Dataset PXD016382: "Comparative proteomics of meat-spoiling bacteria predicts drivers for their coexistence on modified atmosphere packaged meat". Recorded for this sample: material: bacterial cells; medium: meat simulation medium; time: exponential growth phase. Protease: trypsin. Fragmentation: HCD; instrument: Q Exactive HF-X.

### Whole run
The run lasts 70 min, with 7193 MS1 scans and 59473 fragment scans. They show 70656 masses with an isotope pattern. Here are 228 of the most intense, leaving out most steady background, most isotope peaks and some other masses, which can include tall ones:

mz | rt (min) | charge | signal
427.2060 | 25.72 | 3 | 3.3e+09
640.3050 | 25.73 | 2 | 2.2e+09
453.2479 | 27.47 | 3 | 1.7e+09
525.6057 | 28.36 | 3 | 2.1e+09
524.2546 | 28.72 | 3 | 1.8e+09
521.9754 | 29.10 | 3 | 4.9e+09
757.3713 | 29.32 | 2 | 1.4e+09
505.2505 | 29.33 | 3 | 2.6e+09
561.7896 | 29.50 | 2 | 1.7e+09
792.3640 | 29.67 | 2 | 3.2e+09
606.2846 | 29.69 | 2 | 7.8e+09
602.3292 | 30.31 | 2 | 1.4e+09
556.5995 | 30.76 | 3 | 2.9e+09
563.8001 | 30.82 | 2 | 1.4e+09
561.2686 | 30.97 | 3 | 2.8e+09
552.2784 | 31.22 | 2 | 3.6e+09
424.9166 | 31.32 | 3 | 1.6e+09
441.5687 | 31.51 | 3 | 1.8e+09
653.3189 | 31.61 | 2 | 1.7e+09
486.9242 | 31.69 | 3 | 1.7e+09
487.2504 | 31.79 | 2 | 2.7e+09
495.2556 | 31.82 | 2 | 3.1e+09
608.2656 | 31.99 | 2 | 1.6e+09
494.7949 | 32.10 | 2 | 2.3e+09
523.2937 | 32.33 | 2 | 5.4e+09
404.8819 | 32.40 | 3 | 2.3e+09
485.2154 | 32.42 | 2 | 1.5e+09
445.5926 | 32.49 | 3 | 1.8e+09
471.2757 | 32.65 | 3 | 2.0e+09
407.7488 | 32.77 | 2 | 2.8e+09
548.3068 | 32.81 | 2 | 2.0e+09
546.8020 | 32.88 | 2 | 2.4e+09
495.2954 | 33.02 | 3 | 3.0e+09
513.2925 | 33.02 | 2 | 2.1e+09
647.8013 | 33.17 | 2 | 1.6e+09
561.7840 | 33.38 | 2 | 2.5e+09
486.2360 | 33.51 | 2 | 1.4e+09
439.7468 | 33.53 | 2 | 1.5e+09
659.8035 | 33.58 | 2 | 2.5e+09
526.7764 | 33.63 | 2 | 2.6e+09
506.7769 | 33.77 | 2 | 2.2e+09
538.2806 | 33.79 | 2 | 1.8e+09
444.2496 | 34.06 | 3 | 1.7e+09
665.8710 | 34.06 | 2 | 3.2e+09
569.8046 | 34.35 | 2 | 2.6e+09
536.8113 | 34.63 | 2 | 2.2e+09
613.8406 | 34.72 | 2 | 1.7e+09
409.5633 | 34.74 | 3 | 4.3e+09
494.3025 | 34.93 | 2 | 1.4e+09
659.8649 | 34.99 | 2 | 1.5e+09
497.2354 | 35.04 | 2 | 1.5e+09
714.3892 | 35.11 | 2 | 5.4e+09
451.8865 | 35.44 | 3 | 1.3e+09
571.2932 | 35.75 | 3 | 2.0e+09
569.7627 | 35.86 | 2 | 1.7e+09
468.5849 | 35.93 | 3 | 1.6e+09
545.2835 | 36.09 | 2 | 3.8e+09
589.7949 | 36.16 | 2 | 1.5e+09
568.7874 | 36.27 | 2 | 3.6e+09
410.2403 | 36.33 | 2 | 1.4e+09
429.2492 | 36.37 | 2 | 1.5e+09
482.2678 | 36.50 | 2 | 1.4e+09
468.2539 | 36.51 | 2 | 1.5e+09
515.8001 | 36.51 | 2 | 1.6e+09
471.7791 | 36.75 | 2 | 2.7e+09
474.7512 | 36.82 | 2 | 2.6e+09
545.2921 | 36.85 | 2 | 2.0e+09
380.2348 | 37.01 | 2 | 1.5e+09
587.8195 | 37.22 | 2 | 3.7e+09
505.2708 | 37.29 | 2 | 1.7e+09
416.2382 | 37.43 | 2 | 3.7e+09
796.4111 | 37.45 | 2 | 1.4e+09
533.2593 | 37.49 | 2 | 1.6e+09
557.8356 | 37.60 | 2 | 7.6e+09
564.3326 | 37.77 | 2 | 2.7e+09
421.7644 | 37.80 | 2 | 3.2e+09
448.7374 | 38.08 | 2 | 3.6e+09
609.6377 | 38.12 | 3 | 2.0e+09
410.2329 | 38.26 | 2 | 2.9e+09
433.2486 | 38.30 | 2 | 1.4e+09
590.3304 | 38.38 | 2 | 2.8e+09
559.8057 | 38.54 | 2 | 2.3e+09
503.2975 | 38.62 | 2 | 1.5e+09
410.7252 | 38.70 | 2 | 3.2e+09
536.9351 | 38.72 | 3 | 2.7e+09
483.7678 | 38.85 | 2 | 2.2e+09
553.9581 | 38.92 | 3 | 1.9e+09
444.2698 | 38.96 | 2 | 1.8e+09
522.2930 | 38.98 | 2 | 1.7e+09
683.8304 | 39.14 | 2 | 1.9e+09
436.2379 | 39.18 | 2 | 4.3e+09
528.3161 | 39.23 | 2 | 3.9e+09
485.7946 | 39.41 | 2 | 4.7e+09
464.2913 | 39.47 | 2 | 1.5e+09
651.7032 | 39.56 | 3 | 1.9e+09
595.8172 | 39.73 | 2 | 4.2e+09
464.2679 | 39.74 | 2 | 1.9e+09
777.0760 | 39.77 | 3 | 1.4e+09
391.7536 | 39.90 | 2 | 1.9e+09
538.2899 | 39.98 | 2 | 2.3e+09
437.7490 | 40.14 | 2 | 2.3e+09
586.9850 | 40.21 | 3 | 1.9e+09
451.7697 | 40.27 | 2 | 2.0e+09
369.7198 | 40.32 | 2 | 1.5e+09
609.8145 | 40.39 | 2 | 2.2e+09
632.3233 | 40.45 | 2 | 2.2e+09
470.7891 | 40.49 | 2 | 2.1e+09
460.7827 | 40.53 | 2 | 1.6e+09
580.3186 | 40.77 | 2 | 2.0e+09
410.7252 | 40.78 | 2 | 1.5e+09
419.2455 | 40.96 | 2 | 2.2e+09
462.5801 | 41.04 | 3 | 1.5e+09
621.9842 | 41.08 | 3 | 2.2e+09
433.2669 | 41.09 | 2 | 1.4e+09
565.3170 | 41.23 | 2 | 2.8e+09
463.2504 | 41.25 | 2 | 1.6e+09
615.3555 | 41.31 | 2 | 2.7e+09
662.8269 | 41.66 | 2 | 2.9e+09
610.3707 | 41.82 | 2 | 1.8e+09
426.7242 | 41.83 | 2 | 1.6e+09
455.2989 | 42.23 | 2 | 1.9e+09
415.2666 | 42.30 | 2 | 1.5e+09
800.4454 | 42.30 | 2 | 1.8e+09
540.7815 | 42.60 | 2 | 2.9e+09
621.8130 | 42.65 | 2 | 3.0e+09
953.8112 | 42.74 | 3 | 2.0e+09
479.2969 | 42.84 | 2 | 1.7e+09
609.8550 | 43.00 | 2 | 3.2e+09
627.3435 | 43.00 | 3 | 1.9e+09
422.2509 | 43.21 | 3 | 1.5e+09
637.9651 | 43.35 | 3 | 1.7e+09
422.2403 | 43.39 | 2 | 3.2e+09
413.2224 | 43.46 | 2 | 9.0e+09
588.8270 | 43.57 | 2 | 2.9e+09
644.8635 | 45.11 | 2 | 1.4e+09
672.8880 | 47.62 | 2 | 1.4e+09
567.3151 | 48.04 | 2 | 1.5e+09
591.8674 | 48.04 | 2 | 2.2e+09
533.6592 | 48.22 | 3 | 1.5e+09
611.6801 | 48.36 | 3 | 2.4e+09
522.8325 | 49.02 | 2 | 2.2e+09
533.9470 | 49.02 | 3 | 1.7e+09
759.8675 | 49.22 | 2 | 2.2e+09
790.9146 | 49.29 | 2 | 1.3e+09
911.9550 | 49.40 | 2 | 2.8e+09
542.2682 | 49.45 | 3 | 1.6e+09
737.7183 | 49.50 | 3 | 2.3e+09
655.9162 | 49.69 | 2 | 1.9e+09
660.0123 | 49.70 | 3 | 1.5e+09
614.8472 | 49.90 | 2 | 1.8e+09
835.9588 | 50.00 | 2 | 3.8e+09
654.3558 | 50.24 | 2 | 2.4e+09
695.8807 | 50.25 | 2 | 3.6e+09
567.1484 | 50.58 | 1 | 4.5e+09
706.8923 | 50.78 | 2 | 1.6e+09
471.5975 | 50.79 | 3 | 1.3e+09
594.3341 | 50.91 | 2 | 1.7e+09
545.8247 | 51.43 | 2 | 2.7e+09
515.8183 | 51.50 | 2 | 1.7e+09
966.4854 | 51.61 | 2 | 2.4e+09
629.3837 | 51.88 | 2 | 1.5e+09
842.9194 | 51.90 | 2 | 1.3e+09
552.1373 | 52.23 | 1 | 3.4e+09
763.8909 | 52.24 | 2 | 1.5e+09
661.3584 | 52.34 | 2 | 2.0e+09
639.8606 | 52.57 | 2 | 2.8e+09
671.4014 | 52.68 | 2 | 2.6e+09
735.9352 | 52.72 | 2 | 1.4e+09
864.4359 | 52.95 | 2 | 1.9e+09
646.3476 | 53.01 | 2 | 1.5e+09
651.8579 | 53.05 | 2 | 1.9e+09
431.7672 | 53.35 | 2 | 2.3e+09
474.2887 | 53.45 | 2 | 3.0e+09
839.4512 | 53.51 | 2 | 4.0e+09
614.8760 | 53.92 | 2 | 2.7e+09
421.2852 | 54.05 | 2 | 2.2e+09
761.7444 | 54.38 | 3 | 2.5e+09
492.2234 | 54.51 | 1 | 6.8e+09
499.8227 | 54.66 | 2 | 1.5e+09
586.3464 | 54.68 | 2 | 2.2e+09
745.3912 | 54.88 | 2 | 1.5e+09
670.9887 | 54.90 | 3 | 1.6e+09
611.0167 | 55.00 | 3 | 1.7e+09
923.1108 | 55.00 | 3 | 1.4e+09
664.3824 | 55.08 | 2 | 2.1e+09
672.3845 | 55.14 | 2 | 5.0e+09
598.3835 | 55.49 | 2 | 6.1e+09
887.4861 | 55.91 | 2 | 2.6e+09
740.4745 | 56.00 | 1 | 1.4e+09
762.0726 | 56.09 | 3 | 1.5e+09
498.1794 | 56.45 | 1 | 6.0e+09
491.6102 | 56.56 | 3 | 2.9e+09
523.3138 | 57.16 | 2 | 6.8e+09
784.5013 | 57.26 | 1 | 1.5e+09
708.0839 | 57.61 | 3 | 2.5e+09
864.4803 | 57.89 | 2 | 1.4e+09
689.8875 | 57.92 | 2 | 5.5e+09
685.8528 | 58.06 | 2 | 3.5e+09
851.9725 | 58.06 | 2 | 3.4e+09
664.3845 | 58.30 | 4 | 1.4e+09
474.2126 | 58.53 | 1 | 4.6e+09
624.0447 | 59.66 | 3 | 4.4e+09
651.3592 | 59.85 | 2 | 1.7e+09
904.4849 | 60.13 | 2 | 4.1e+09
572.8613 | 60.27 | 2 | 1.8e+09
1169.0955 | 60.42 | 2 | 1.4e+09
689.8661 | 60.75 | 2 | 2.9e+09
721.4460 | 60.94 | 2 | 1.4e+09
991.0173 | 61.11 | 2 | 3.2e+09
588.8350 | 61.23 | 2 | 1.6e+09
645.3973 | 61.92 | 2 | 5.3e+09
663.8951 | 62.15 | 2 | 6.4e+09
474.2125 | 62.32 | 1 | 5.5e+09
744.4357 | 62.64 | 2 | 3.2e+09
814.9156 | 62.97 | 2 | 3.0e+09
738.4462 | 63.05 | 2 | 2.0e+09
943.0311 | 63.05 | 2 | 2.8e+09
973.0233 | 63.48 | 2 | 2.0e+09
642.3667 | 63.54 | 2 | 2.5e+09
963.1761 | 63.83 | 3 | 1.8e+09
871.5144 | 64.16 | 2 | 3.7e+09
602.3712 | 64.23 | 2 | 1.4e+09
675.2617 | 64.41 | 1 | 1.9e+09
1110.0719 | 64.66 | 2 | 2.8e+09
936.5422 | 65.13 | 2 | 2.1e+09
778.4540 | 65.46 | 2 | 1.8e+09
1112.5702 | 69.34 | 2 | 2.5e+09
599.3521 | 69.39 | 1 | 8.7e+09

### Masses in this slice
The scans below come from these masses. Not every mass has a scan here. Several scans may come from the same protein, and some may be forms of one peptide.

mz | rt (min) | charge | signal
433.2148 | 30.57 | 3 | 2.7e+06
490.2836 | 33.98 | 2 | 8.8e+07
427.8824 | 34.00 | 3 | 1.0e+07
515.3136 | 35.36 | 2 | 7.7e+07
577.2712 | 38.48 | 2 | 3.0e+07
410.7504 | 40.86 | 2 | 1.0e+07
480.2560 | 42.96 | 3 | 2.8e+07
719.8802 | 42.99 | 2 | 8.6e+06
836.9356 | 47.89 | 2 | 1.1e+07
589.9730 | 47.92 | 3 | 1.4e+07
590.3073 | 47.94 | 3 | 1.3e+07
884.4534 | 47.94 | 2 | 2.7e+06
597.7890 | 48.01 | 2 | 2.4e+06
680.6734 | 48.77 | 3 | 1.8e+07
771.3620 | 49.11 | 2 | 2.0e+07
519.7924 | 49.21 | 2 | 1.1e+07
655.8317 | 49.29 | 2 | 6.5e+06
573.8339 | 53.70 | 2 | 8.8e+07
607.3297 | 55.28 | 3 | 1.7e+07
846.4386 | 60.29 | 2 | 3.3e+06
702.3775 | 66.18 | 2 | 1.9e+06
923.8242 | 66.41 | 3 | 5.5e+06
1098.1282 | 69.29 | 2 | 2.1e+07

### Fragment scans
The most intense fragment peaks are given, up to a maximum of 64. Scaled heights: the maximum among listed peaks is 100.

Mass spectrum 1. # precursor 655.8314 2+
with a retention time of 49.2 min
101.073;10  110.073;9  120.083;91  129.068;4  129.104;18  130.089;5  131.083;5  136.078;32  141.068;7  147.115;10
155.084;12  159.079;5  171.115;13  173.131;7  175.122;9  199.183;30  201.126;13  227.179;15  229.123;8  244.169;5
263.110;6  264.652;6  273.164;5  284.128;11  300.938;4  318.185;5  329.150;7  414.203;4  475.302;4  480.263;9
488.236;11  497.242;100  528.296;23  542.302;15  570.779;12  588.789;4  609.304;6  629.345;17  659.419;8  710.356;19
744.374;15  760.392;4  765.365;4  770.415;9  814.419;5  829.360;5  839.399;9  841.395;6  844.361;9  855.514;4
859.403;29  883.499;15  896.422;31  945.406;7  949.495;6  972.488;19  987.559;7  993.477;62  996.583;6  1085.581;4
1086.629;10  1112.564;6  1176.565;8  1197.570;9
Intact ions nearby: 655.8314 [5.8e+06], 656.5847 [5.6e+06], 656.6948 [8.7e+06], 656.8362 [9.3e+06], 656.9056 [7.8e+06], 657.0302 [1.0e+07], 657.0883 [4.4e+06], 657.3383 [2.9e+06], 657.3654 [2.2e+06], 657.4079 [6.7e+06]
Best candidate: IGFPGETEFTGR - very high
Fragment ions:
y1: 175.122
y4: 480.263
y5: 609.304
y6: 710.356
y7: 839.399
y8: 896.422
y9: 993.477
y9 2+: 497.242
y10 2+: 570.779
y11: 1197.570
b2: 171.115
b3: 318.185
y9-H2O 2+: 488.236
int TG-CO: 131.083
int TG-H2O: 141.068
int PG: 155.084
int TG: 159.079
int PGE: 284.128
Imm-F: 120.083

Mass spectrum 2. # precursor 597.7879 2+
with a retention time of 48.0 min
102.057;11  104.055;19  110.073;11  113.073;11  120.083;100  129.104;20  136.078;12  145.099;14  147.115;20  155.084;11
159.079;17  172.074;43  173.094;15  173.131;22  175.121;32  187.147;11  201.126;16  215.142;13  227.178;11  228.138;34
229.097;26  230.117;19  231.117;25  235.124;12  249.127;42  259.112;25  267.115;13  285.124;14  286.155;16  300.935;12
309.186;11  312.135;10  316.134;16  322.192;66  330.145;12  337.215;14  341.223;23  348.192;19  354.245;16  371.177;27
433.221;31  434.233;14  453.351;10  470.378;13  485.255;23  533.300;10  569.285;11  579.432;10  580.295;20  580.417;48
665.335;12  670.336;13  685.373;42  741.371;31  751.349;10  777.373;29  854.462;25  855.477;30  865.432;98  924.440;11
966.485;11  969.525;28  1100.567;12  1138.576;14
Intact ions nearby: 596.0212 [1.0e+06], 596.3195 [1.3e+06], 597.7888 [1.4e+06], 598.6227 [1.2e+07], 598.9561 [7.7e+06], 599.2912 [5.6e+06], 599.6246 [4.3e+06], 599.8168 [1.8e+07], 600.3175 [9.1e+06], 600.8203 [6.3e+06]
Best candidate: no reliable match

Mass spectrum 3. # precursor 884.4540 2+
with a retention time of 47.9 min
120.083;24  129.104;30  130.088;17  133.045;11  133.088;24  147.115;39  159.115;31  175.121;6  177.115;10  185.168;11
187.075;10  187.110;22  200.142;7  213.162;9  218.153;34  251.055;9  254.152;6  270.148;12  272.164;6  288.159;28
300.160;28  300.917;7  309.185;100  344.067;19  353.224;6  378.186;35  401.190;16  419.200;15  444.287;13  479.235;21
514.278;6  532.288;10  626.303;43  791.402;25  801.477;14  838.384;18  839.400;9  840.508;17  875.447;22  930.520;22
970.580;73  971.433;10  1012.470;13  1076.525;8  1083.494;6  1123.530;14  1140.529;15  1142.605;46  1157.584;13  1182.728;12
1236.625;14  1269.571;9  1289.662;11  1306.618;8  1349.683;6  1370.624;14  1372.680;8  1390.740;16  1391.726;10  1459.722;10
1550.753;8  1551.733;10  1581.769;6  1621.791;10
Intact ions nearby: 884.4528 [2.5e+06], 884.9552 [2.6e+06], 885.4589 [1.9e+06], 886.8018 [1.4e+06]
Best candidate: SVTMIIREPDFTC[Carbamidomethyl]AK - very high
Fragment ions:
y1: 147.115
y2: 218.153
y3: 378.186
y4: 479.235
y5: 626.303
y7: 838.384
y9: 1123.530
y10: 1236.625
y13 2+: 791.402
b2: 187.110
b3: 288.159
b4: 419.200
b5: 532.288
b7: 801.477
b8: 930.520
b10: 1142.605
b11: 1289.662
b12: 1390.740
b13: 1550.753
b14: 1621.791
y1-H2O: 129.104
y1-NH3: 130.088
y2-H2O: 200.142
b3-H2O: 270.148
b4-H2O: 401.190
b5-H2O: 514.278
a2: 159.115
parent-H2O 2+: 875.447
Imm-F: 120.083
Imm-C(cam): 133.045

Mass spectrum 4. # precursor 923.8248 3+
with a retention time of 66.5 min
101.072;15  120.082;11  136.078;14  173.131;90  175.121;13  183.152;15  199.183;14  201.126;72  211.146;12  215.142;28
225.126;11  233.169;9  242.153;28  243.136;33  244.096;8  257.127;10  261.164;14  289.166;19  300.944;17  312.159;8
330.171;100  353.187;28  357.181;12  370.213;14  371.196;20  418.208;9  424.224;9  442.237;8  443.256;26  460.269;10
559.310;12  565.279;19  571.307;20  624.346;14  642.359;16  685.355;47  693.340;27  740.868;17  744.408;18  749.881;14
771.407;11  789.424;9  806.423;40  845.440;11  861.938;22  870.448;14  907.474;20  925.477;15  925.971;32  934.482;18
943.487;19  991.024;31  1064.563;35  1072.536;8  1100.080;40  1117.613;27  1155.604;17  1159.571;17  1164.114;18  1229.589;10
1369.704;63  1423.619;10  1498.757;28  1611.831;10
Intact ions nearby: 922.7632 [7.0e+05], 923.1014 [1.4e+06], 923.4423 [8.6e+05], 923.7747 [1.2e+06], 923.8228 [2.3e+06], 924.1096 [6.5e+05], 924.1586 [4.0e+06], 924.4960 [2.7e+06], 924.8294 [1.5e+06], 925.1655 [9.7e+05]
Best candidate: SIELQAFLQQIEPLSEHIQFENR - very high
Fragment ions:
y1: 175.121
y2: 289.166
y3: 418.208
y4: 565.279
y5: 693.340
y6: 806.423
y7: 943.487
y8: 1072.536
y9: 1159.571
y11: 1369.704
y11 2+: 685.355
y12: 1498.757
y12 2+: 749.881
y13: 1611.831
y14 2+: 870.448
y15 2+: 934.482
y16 2+: 991.024
y17 2+: 1064.563
y18 2+: 1100.080
y19 2+: 1164.114
b2: 201.126
b3: 330.171
b4: 443.256
b5: 571.307
b6: 642.359
b7: 789.424
y7-H2O: 925.477
y12-H2O 2+: 740.868
y14-NH3 2+: 861.938
y15-NH3 2+: 925.971
y19-NH3 2+: 1155.604
b3-H2O: 312.159
b6-H2O: 624.346
b7-H2O: 771.407
a2: 173.131
int PL-CO: 183.152
int PL: 211.146
int IE-CO: 215.142
int IE-H2O: 225.126
int FL-CO: 233.169
int LQ: 242.153
int IE: 243.136
int EN: 244.096
int QQ: 257.127
int FL: 261.164
int ELQ-H2O: 353.187
int LQQ: 370.213
int ELQ: 371.196
int ELQA: 442.237
Imm-Q: 101.072
Imm-F: 120.082

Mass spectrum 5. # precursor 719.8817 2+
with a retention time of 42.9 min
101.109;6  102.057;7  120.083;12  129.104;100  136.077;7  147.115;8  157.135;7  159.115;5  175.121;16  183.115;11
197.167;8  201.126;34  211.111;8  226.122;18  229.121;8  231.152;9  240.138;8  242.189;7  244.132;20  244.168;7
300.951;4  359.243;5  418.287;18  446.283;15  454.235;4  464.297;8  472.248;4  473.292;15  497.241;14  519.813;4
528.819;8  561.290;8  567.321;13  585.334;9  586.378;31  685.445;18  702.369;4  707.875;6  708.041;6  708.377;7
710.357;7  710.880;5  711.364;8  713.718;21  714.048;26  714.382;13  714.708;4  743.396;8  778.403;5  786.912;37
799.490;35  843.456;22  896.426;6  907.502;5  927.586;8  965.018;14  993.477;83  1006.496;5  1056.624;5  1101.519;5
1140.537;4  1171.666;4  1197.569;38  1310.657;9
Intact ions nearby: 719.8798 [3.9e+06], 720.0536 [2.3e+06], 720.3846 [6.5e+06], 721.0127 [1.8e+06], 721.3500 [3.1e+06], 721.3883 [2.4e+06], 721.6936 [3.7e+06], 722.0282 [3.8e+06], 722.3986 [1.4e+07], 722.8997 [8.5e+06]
Against scan 1, this peptide measures about 128.10 Da heavier. Recurring here: that scan's y1, y6, y8, y9, y9 2+ and y11. Shifted by that mass: scan 1's b3 to 446.283 (b4 here).
Best candidate: KIGFPGETEFTGR - very high
Fragment ions:
y1: 175.121
y6: 710.357
y8: 896.426
y9: 993.477
y9 2+: 497.241
y11: 1197.569
y12: 1310.657
b2: 242.189
b4: 446.283
a1: 101.109
a4: 418.287
parent-H2O 2+: 710.880
parent-NH3 2+: 711.364
Imm-E: 102.057
Imm-F: 120.083

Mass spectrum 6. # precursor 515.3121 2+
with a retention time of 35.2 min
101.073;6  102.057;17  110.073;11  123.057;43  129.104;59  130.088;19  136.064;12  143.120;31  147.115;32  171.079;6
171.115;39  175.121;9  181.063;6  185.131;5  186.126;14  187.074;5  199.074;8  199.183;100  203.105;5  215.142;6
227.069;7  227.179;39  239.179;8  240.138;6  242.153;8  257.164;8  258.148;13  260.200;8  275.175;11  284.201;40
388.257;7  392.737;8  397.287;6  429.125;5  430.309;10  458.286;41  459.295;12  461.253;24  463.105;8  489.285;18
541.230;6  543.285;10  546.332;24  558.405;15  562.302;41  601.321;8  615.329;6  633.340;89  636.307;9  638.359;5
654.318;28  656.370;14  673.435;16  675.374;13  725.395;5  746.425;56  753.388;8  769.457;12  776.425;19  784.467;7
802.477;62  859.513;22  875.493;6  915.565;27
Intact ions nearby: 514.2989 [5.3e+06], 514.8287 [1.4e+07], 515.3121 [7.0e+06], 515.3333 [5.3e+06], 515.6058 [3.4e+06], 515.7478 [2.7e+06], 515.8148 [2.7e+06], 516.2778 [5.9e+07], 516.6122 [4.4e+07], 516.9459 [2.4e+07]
Best candidate: AVIIATGASAR - very high
Fragment ions:
y1: 175.121
y5: 461.253
y6: 562.302
y7: 633.340
y8: 746.425
y9: 859.513
b2: 171.115
b3: 284.201
b4: 397.287
b9: 784.467
y7-H2O: 615.329
a2: 143.120
Likely co-fragmented peptide: EDGEKIVTESALQK (3+), giving y1 147.115, y2 275.175, y5 546.332, y6 675.374, y7 776.425, y8 875.493

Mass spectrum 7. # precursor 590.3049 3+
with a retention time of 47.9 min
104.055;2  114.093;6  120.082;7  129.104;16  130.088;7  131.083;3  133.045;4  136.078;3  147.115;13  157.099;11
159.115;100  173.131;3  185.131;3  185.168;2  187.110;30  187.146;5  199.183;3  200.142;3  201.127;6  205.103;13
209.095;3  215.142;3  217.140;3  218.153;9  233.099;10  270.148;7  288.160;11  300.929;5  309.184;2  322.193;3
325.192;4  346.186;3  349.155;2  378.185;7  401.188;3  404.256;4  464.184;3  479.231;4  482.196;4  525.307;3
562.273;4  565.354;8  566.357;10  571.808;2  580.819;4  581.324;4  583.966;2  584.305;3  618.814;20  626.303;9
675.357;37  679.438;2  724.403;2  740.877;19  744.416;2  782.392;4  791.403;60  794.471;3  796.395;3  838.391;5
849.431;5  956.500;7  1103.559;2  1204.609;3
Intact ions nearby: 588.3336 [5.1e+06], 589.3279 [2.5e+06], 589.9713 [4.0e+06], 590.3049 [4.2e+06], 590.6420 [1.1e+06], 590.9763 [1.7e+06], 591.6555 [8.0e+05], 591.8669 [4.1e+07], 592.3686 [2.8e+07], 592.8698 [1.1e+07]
Best candidate: SVTMIIREPDFTC[Carbamidomethyl]AK isolated at M+1 - very high
Fragment ions:
y1: 147.115
y2: 218.153
y3: 378.185
y4: 479.231
y5: 626.303
y7: 838.391
y9 2+: 562.273
y10 2+: 618.814
y11 2+: 675.357
y12 2+: 740.877
y13 2+: 791.403
b2: 187.110
b3: 288.160
b10 2+: 571.808
y1-H2O: 129.104
y1-NH3: 130.088
y2-H2O: 200.142
y2-NH3: 201.127
y13-H2O 2+: 782.392
b3-H2O: 270.148
b4-H2O: 401.188
a2: 159.115
parent-H2O 3+: 583.966
int TM-CO: 205.103
int TM: 233.099
int TMI: 346.186
Imm-M: 104.055
Imm-F: 120.082
Imm-C(cam): 133.045
parent-H2O 3+ 13C: 584.305

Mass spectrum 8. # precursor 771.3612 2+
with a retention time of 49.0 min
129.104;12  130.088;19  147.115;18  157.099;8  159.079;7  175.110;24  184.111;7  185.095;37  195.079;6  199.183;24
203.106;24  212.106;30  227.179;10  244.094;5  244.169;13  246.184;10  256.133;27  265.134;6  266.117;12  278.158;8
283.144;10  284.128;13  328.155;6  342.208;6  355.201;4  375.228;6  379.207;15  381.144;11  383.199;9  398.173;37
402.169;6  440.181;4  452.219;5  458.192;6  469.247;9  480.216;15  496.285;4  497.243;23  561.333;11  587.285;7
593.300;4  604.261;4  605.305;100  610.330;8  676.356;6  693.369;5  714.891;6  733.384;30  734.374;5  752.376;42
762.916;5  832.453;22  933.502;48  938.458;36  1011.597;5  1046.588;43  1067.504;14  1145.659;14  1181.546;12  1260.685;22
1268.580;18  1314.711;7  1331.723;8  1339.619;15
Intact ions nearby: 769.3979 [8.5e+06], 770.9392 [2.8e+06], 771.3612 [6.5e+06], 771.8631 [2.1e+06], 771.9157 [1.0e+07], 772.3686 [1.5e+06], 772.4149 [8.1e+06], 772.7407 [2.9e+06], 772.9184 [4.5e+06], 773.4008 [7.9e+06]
Best candidate: TTASNEWFPETMK - very high
Fragment ions:
y1: 147.115
y2: 278.158
y3: 379.207
y5: 605.305
y6: 752.376
y7: 938.458
y8: 1067.504
y9: 1181.546
y10: 1268.580
y11: 1339.619
b2: 203.106
b6: 604.261
y1-H2O: 129.104
y1-NH3: 130.088
b2-H2O: 185.095
b3-H2O: 256.133
b5-NH3: 458.192
a2: 175.110
int AS: 159.079
int PET: 328.155
int ASNE: 402.169
Likely co-fragmented peptide: NPADVLTVGDSVEVK (2+), giving b2 212.106, y2 246.184, b3 283.144, y3 375.228, b4 398.173, b5 497.243, y5 561.333, b6 610.330, y7 733.384, y8 832.453, y9 933.502, y10 1046.588, y11 1145.659, y12 1260.685, y13 1331.723

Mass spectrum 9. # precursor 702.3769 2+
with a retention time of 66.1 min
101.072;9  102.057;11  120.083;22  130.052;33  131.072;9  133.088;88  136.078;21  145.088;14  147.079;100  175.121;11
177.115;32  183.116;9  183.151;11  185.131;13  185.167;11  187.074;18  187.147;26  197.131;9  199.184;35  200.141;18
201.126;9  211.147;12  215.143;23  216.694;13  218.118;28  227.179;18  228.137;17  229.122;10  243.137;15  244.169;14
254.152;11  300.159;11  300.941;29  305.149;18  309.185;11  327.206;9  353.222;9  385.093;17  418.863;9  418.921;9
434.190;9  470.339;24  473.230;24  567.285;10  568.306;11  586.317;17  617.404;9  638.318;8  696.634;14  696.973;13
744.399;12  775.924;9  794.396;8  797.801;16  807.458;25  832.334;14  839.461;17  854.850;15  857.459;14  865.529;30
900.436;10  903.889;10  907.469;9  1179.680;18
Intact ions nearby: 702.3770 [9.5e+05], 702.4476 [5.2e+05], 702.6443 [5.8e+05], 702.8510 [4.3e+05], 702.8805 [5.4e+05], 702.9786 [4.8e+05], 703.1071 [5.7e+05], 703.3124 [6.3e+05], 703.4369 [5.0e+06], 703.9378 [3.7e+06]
Best candidate: TLEEIVTALESAQ - very high
Fragment ions:
y1: 147.079
y2: 218.118
y3: 305.149
y4: 434.190
b2: 215.143
b4: 473.230
b5: 586.317
b8: 857.459
y1-NH3: 130.052
b2-H2O: 197.131
b5-H2O: 568.306
b8-H2O: 839.461
a2: 187.147
Imm-Q: 101.072
Imm-E: 102.057

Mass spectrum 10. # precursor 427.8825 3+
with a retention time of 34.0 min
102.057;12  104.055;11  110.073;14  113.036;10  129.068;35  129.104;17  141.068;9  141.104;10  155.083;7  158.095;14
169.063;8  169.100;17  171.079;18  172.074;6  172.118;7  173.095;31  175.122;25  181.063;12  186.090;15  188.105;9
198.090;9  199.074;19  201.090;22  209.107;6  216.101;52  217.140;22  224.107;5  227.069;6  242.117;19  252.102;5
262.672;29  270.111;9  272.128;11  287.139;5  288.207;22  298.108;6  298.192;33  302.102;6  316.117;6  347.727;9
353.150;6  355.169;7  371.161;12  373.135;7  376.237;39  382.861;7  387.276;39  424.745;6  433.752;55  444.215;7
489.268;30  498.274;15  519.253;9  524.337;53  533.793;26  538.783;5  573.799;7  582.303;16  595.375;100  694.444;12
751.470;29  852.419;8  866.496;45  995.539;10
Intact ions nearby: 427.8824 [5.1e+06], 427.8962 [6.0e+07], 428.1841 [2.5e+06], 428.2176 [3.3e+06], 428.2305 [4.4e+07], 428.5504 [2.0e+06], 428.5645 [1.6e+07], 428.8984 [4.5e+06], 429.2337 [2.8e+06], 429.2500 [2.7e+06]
Best candidate: MLGQDDAFEKK - low
Fragment ions:
y7: 852.419
y9 2+: 519.253
a2: 217.140
Imm-M: 104.055

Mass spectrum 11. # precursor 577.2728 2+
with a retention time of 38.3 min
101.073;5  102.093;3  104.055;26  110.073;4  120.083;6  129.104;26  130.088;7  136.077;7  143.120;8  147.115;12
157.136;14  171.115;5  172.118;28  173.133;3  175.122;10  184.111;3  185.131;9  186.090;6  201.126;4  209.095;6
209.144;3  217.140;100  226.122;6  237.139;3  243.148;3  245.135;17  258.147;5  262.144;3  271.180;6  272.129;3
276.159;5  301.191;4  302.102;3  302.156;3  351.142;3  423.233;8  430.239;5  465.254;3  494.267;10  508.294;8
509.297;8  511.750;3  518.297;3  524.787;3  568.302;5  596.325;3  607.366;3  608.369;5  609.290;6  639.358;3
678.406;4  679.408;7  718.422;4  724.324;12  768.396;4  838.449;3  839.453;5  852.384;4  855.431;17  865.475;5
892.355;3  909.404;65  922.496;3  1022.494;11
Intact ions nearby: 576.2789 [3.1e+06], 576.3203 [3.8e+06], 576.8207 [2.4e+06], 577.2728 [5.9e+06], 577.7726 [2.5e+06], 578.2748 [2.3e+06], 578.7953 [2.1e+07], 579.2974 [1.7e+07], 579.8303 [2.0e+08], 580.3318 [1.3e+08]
Best candidate: MLGQDDAFEK - very high
Fragment ions:
y1: 147.115
y2: 276.159
y3: 423.233
y4: 494.267
y5: 609.290
y6: 724.324
y7: 852.384
y8: 909.404
y9: 1022.494
y9 2+: 511.750
b2: 245.135
b3: 302.156
y1-H2O: 129.104
y1-NH3: 130.088
y2-H2O: 258.147
a2: 217.140
int LG-CO: 143.120
int LG: 171.115
int GQ: 186.090
int DDA: 302.102
Imm-Q: 101.073
Imm-M: 104.055
Imm-F: 120.083

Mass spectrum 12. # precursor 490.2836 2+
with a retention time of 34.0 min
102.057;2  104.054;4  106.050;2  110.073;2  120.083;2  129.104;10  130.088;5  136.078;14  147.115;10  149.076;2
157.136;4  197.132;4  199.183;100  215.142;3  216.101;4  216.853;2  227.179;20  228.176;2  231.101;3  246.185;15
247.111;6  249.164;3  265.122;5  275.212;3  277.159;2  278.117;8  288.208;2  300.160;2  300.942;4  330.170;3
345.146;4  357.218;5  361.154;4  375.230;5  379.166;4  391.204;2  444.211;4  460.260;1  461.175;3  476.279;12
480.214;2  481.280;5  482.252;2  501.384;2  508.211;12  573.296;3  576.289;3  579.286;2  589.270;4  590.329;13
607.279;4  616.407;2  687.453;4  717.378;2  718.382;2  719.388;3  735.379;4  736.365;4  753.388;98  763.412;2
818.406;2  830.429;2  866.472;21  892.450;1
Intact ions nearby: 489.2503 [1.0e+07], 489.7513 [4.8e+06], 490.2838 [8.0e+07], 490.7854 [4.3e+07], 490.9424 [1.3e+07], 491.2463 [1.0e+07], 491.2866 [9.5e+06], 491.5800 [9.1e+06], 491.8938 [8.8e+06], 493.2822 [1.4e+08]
Best candidate: IIYNTEVK - high
Fragment ions:
y1: 147.115
y2: 246.185
y3: 375.230
y4: 476.279
y6: 753.388
y7: 866.472
b2: 227.179
y1-H2O: 129.104
y1-NH3: 130.088
y2-H2O: 228.176
y3-H2O: 357.218
y5-NH3: 573.296
y6-H2O: 735.379
y6-NH3: 736.365
a2: 199.183
parent-H2O 2+: 481.280
int NT: 216.101
int TE: 231.101
int IY-CO: 249.164
int IY: 277.159
int YN: 278.117
int TEV: 330.170
int NTE: 345.146
int YNT-H2O: 361.154
int YNT: 379.166
int IYN: 391.204
int YNTE: 508.211
Imm-E: 102.057
Imm-Y: 136.078

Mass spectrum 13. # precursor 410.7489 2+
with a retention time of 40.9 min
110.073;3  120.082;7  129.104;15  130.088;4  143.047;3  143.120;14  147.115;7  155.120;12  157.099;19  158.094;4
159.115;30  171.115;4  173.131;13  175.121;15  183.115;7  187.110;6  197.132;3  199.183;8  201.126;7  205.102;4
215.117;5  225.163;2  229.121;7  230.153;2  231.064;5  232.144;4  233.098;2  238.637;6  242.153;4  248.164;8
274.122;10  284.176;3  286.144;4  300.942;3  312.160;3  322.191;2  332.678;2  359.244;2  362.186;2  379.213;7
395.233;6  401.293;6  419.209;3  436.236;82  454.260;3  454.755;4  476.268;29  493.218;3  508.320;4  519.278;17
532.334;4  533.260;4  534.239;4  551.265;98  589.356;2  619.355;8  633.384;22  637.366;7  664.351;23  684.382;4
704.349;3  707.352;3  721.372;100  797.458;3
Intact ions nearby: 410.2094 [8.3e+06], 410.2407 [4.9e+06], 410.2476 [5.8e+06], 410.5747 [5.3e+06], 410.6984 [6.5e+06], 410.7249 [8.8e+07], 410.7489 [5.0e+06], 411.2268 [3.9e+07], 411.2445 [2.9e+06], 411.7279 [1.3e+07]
Best candidate: SVTMIIR isolated at M+1 - low
Fragment ions:
y1: 175.121
y3: 401.293
y4: 532.334
y5: 633.384
b2: 187.110
y1-NH3: 158.094
a2: 159.115

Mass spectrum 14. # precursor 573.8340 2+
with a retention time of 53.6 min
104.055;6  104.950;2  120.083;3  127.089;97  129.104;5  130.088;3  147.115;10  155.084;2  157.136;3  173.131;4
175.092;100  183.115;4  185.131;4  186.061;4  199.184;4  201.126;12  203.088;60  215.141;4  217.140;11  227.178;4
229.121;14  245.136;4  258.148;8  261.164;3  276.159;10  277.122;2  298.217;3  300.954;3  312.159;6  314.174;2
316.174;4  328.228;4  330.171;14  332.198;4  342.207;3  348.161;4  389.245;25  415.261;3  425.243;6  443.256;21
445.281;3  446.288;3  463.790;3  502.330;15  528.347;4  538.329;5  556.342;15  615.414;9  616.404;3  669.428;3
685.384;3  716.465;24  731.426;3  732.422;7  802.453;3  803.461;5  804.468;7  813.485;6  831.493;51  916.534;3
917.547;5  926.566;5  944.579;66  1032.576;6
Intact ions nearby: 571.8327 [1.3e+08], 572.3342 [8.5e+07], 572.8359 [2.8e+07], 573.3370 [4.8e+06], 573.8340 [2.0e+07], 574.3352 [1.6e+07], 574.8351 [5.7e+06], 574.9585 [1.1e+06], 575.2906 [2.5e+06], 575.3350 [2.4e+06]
Best candidate: AMLDTLIIEK - very high
Fragment ions:
y1: 147.115
y2: 276.159
y3: 389.245
y4: 502.330
y5: 615.414
y6: 716.465
y7: 831.493
y8: 944.579
b2: 203.088
b3: 316.174
y1-H2O: 129.104
y1-NH3: 130.088
y2-H2O: 258.148
y7-H2O: 813.485
y8-H2O: 926.566
y8-H2O 2+: 463.790
a2: 175.092
int LI-CO: 199.184
int LD-CO: 201.126
int TL: 215.141
int ML-CO: 217.140
int LI: 227.178
int LD: 229.121
int ML: 245.136
int LDT-H2O: 312.159
int TLI: 328.228
int LDT: 330.171
int LDTL: 443.256
Imm-M: 104.055

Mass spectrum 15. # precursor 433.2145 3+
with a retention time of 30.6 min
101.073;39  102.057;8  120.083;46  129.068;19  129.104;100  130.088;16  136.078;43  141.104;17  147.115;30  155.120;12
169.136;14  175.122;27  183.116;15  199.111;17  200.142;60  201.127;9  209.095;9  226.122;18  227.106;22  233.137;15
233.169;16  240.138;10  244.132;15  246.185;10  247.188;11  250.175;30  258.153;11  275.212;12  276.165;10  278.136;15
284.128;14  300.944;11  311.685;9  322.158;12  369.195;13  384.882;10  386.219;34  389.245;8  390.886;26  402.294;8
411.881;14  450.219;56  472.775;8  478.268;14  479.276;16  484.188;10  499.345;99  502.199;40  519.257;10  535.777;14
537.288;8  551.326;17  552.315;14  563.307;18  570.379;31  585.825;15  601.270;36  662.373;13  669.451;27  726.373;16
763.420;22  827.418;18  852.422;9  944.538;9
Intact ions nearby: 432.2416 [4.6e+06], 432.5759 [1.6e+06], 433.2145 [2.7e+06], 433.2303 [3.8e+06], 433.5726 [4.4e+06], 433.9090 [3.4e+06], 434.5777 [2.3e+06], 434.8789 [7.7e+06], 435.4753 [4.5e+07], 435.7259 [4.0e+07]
Best candidate: M[Oxidation]LGQDDAFEKK - high
Fragment ions:
y1: 147.115
y2: 275.212
y4: 551.326
y4 2+: 276.165
y5 2+: 311.685
y7: 852.422
y9 2+: 519.257
y1-H2O: 129.104
y1-NH3: 130.088
a2: 233.137
parent-CH4SO 3+: 411.881
Imm-Q: 101.073
Imm-E: 102.057
Imm-F: 120.083
Likely co-fragmented peptide: NIDKTYIQM[Oxidation]R (3+), giving y1 175.122, y2 322.158, y3 450.219, y4 563.307, y5 726.373, y6 827.418

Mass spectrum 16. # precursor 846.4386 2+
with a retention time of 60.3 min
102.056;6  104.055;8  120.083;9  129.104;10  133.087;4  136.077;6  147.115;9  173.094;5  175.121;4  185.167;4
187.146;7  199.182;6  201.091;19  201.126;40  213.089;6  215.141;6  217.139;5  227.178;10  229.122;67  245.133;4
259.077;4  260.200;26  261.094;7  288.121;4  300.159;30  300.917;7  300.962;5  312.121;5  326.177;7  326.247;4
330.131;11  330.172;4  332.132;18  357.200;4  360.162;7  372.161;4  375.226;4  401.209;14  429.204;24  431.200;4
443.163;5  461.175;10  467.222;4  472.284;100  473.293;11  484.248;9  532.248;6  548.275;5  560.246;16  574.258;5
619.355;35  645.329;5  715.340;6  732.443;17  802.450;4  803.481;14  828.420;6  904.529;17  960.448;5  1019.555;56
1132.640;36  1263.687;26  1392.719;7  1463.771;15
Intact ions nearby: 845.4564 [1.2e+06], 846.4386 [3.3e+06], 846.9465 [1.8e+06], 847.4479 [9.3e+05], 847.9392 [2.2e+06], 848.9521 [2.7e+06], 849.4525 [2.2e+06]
Best candidate: VEAEMIDTALFPDLK - high
Fragment ions:
y1: 147.115
y2: 260.200
y3: 375.226
y4: 472.284
y5: 619.355
y6: 732.443
y7: 803.481
y8: 904.529
y9: 1019.555
y10: 1132.640
y11: 1263.687
y12: 1392.719
y13: 1463.771
b2: 229.122
b3: 300.159
b4: 429.204
b5: 560.246
b9: 960.448
y1-H2O: 129.104
a2: 201.126
a4: 401.209
a5: 532.248
int TA: 173.094
int EA: 201.091
int PD: 213.089
int MI-CO: 217.139
int MI: 245.133
int EM: 261.094
int DTA: 288.121
int PDL: 326.177
int IDT: 330.172
int AEM: 332.132
int MID: 360.162
int EAEM: 461.175
Imm-E: 102.056
Imm-M: 104.055
Imm-F: 120.083

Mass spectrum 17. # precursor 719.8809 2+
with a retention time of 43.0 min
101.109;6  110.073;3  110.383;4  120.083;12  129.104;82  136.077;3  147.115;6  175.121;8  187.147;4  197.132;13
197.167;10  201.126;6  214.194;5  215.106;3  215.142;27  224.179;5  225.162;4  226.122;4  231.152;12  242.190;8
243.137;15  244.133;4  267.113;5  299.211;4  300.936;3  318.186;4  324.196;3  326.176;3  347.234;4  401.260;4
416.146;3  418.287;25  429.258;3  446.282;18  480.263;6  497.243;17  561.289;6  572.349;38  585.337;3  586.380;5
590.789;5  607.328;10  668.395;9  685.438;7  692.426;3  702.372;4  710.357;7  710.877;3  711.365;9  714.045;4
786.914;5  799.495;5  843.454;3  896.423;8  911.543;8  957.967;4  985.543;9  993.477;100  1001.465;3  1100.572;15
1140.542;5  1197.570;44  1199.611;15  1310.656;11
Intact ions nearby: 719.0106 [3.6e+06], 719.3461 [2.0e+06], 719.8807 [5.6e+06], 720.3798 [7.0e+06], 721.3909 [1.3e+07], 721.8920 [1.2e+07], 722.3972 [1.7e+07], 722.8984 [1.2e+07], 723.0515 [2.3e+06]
Same precursor as scan 5 and at about the same time. Recurring here: that scan's b4, y1, y6, y8, y9, y9 2+, y11 and y12.
Best candidate: KIGFPGETEFTGR - very high
Fragment ions:
y1: 175.121
y4: 480.263
y6: 710.357
y8: 896.423
y9: 993.477
y9 2+: 497.243
y10: 1140.542
y11: 1197.570
y12: 1310.656
b2: 242.190
b3: 299.211
b4: 446.282
b2-H2O: 224.179
b2-NH3: 225.162
b4-NH3: 429.258
a1: 101.109
a2: 214.194
a4: 418.287
parent-H2O 2+: 710.877
parent-NH3 2+: 711.365
int IGF: 318.186
Imm-F: 120.083

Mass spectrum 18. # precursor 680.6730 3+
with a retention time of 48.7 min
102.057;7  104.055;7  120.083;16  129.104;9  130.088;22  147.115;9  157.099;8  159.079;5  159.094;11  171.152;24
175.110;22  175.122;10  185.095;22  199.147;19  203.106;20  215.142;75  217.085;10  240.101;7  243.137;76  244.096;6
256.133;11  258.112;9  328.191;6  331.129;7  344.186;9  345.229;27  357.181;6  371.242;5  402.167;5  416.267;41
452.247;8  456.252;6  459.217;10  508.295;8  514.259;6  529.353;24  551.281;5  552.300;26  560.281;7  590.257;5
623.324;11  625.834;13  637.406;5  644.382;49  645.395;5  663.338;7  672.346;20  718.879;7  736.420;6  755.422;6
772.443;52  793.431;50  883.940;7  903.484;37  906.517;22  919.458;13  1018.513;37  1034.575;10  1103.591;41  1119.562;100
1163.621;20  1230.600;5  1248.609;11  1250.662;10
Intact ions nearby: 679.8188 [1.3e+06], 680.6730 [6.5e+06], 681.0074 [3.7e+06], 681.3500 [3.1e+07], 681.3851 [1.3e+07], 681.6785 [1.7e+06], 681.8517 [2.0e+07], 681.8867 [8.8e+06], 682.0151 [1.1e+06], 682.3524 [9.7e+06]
Relative to scan 8, this peptide measures about 498.29 Da heavier. The peaks in common include that scan's b2 and y1. Moved by the same mass: scan 8's y5 to 1103.591 (y9 here), y6 to 1250.662 (y10 here).
Best candidate: TTASNEWFPETMKEQLK - high
Fragment ions:
y1: 147.115
y9: 1103.591
y9 2+: 552.300
y10: 1250.662
y10 2+: 625.834
y11 2+: 718.879
y14 2+: 883.940
y15 2+: 919.458
b2: 203.106
y1-H2O: 129.104
y1-NH3: 130.088
b2-H2O: 185.095
b3-H2O: 256.133
a2: 175.110
int SNE: 331.129
int ASNE: 402.167
Imm-E: 102.057
Imm-M: 104.055
Imm-F: 120.083
Imm-W: 159.094
Likely co-fragmented peptide: LETDMQDIAGLR (2+), giving y1 175.122, b2 243.137, b3 344.186, y3 345.229, y4 416.267, b4 459.217, y5 529.353, b5 590.257, y6 644.382, y7 772.443, y8 903.484, y9 1018.513, y10 1119.562, y11 1248.609

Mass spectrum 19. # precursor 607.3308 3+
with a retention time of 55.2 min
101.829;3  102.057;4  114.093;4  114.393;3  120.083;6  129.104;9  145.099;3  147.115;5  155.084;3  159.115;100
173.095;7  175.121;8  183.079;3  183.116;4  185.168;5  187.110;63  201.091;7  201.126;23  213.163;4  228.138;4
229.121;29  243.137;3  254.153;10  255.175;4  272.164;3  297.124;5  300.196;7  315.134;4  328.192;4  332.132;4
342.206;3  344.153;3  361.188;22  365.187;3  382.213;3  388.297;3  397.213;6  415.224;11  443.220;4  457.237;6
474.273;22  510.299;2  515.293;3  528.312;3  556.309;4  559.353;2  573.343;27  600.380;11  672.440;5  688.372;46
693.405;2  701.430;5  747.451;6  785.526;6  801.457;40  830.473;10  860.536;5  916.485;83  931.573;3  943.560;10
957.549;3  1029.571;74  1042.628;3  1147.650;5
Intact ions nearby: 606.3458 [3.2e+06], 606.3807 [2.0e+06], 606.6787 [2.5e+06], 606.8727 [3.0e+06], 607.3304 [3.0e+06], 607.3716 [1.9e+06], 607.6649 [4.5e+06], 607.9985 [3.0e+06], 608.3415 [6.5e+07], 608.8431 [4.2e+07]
Relative to scan 16, this peptide measures about 128.11 Da heavier. Recurring here: scan 16's b2 and y1. Moved by the same mass: that scan's y4 to 600.380 (y5 here), y5 to 747.451 (y6 here), y6 to 860.536 (y7 here), y7 to 931.573 (y8 here), y9 to 1147.650 (y10 here).
Best candidate: VEAEMIDTALFPDLKK - high
Fragment ions:
y1: 147.115
y3: 388.297
y5: 600.380
y6: 747.451
y7: 860.536
y8: 931.573
y10: 1147.650
b2: 229.121
y1-H2O: 129.104
a2: 201.126
a3: 272.164
Imm-E: 102.057
Imm-F: 120.083
Likely co-fragmented peptide: EANILLIEGIK (2+), giving b2 201.091, b3 315.134, y5 559.353, y6 672.440, y7 785.526

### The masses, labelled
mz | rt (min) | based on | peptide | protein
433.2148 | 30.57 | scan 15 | M[Oxidation]LGQDDAFEKK | FAD-dependent oxidoreductase (A0AAW8R738)
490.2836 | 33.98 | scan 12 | IIYNTEVK | FAD-dependent oxidoreductase (A0AAW8R738)
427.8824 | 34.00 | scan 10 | MLGQDDAFEKK (uncertain) | FAD-dependent oxidoreductase (A0AAW8R738), if the peptide is right
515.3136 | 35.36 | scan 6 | AVIIATGASAR | FAD-dependent oxidoreductase (A0AAW8R738)
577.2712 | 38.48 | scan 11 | MLGQDDAFEK | FAD-dependent oxidoreductase (A0AAW8R738)
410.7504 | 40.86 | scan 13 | SVTMIIR isolated at M+1 (only a guess) | FAD-dependent oxidoreductase (A0AAW8R738), if the peptide is right
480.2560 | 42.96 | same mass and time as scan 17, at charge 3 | KIGFPGETEFTGR | FAD-dependent oxidoreductase (A0AAW8R738)
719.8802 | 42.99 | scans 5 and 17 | KIGFPGETEFTGR | FAD-dependent oxidoreductase (A0AAW8R738)
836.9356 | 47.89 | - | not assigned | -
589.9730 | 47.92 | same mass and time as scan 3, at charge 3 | SVTMIIREPDFTC[Carbamidomethyl]AK | FAD-dependent oxidoreductase (A0AAW8R738)
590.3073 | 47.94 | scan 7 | SVTMIIREPDFTC[Carbamidomethyl]AK isolated at M+1 | FAD-dependent oxidoreductase (A0AAW8R738)
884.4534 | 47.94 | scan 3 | SVTMIIREPDFTC[Carbamidomethyl]AK | FAD-dependent oxidoreductase (A0AAW8R738)
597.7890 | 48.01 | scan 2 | not assigned | -
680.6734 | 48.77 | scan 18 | TTASNEWFPETMKEQLK | FAD-dependent oxidoreductase (A0AAW8R738)
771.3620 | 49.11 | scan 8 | TTASNEWFPETMK | FAD-dependent oxidoreductase (A0AAW8R738)
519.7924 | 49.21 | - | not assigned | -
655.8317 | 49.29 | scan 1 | IGFPGETEFTGR | FAD-dependent oxidoreductase (A0AAW8R738)
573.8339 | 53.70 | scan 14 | AMLDTLIIEK | FAD-dependent oxidoreductase (A0AAW8R738)
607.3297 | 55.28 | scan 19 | VEAEMIDTALFPDLKK | FAD-dependent oxidoreductase (A0AAW8R738)
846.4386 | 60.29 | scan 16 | VEAEMIDTALFPDLK | FAD-dependent oxidoreductase (A0AAW8R738)
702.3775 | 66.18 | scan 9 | TLEEIVTALESAQ | FAD-dependent oxidoreductase (A0AAW8R738)
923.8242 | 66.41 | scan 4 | SIELQAFLQQIEPLSEHIQFENR | FAD-dependent oxidoreductase (A0AAW8R738)
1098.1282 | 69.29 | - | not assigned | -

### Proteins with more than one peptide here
- Scans 1, 3, 4, 5, 6, 7, 8, 9, 11, 12, 14, 15, 16, 17, 18 and 19: 14 peptides of FAD-dependent oxidoreductase (MX635_02485, A0AAW8R738). These scans cover residues 27-36, 106-129, 169-183, 197-204, 346-362, 385-418, 511-526 and 549-561 of its 561 residues. Scans 10 and 13 may belong here too.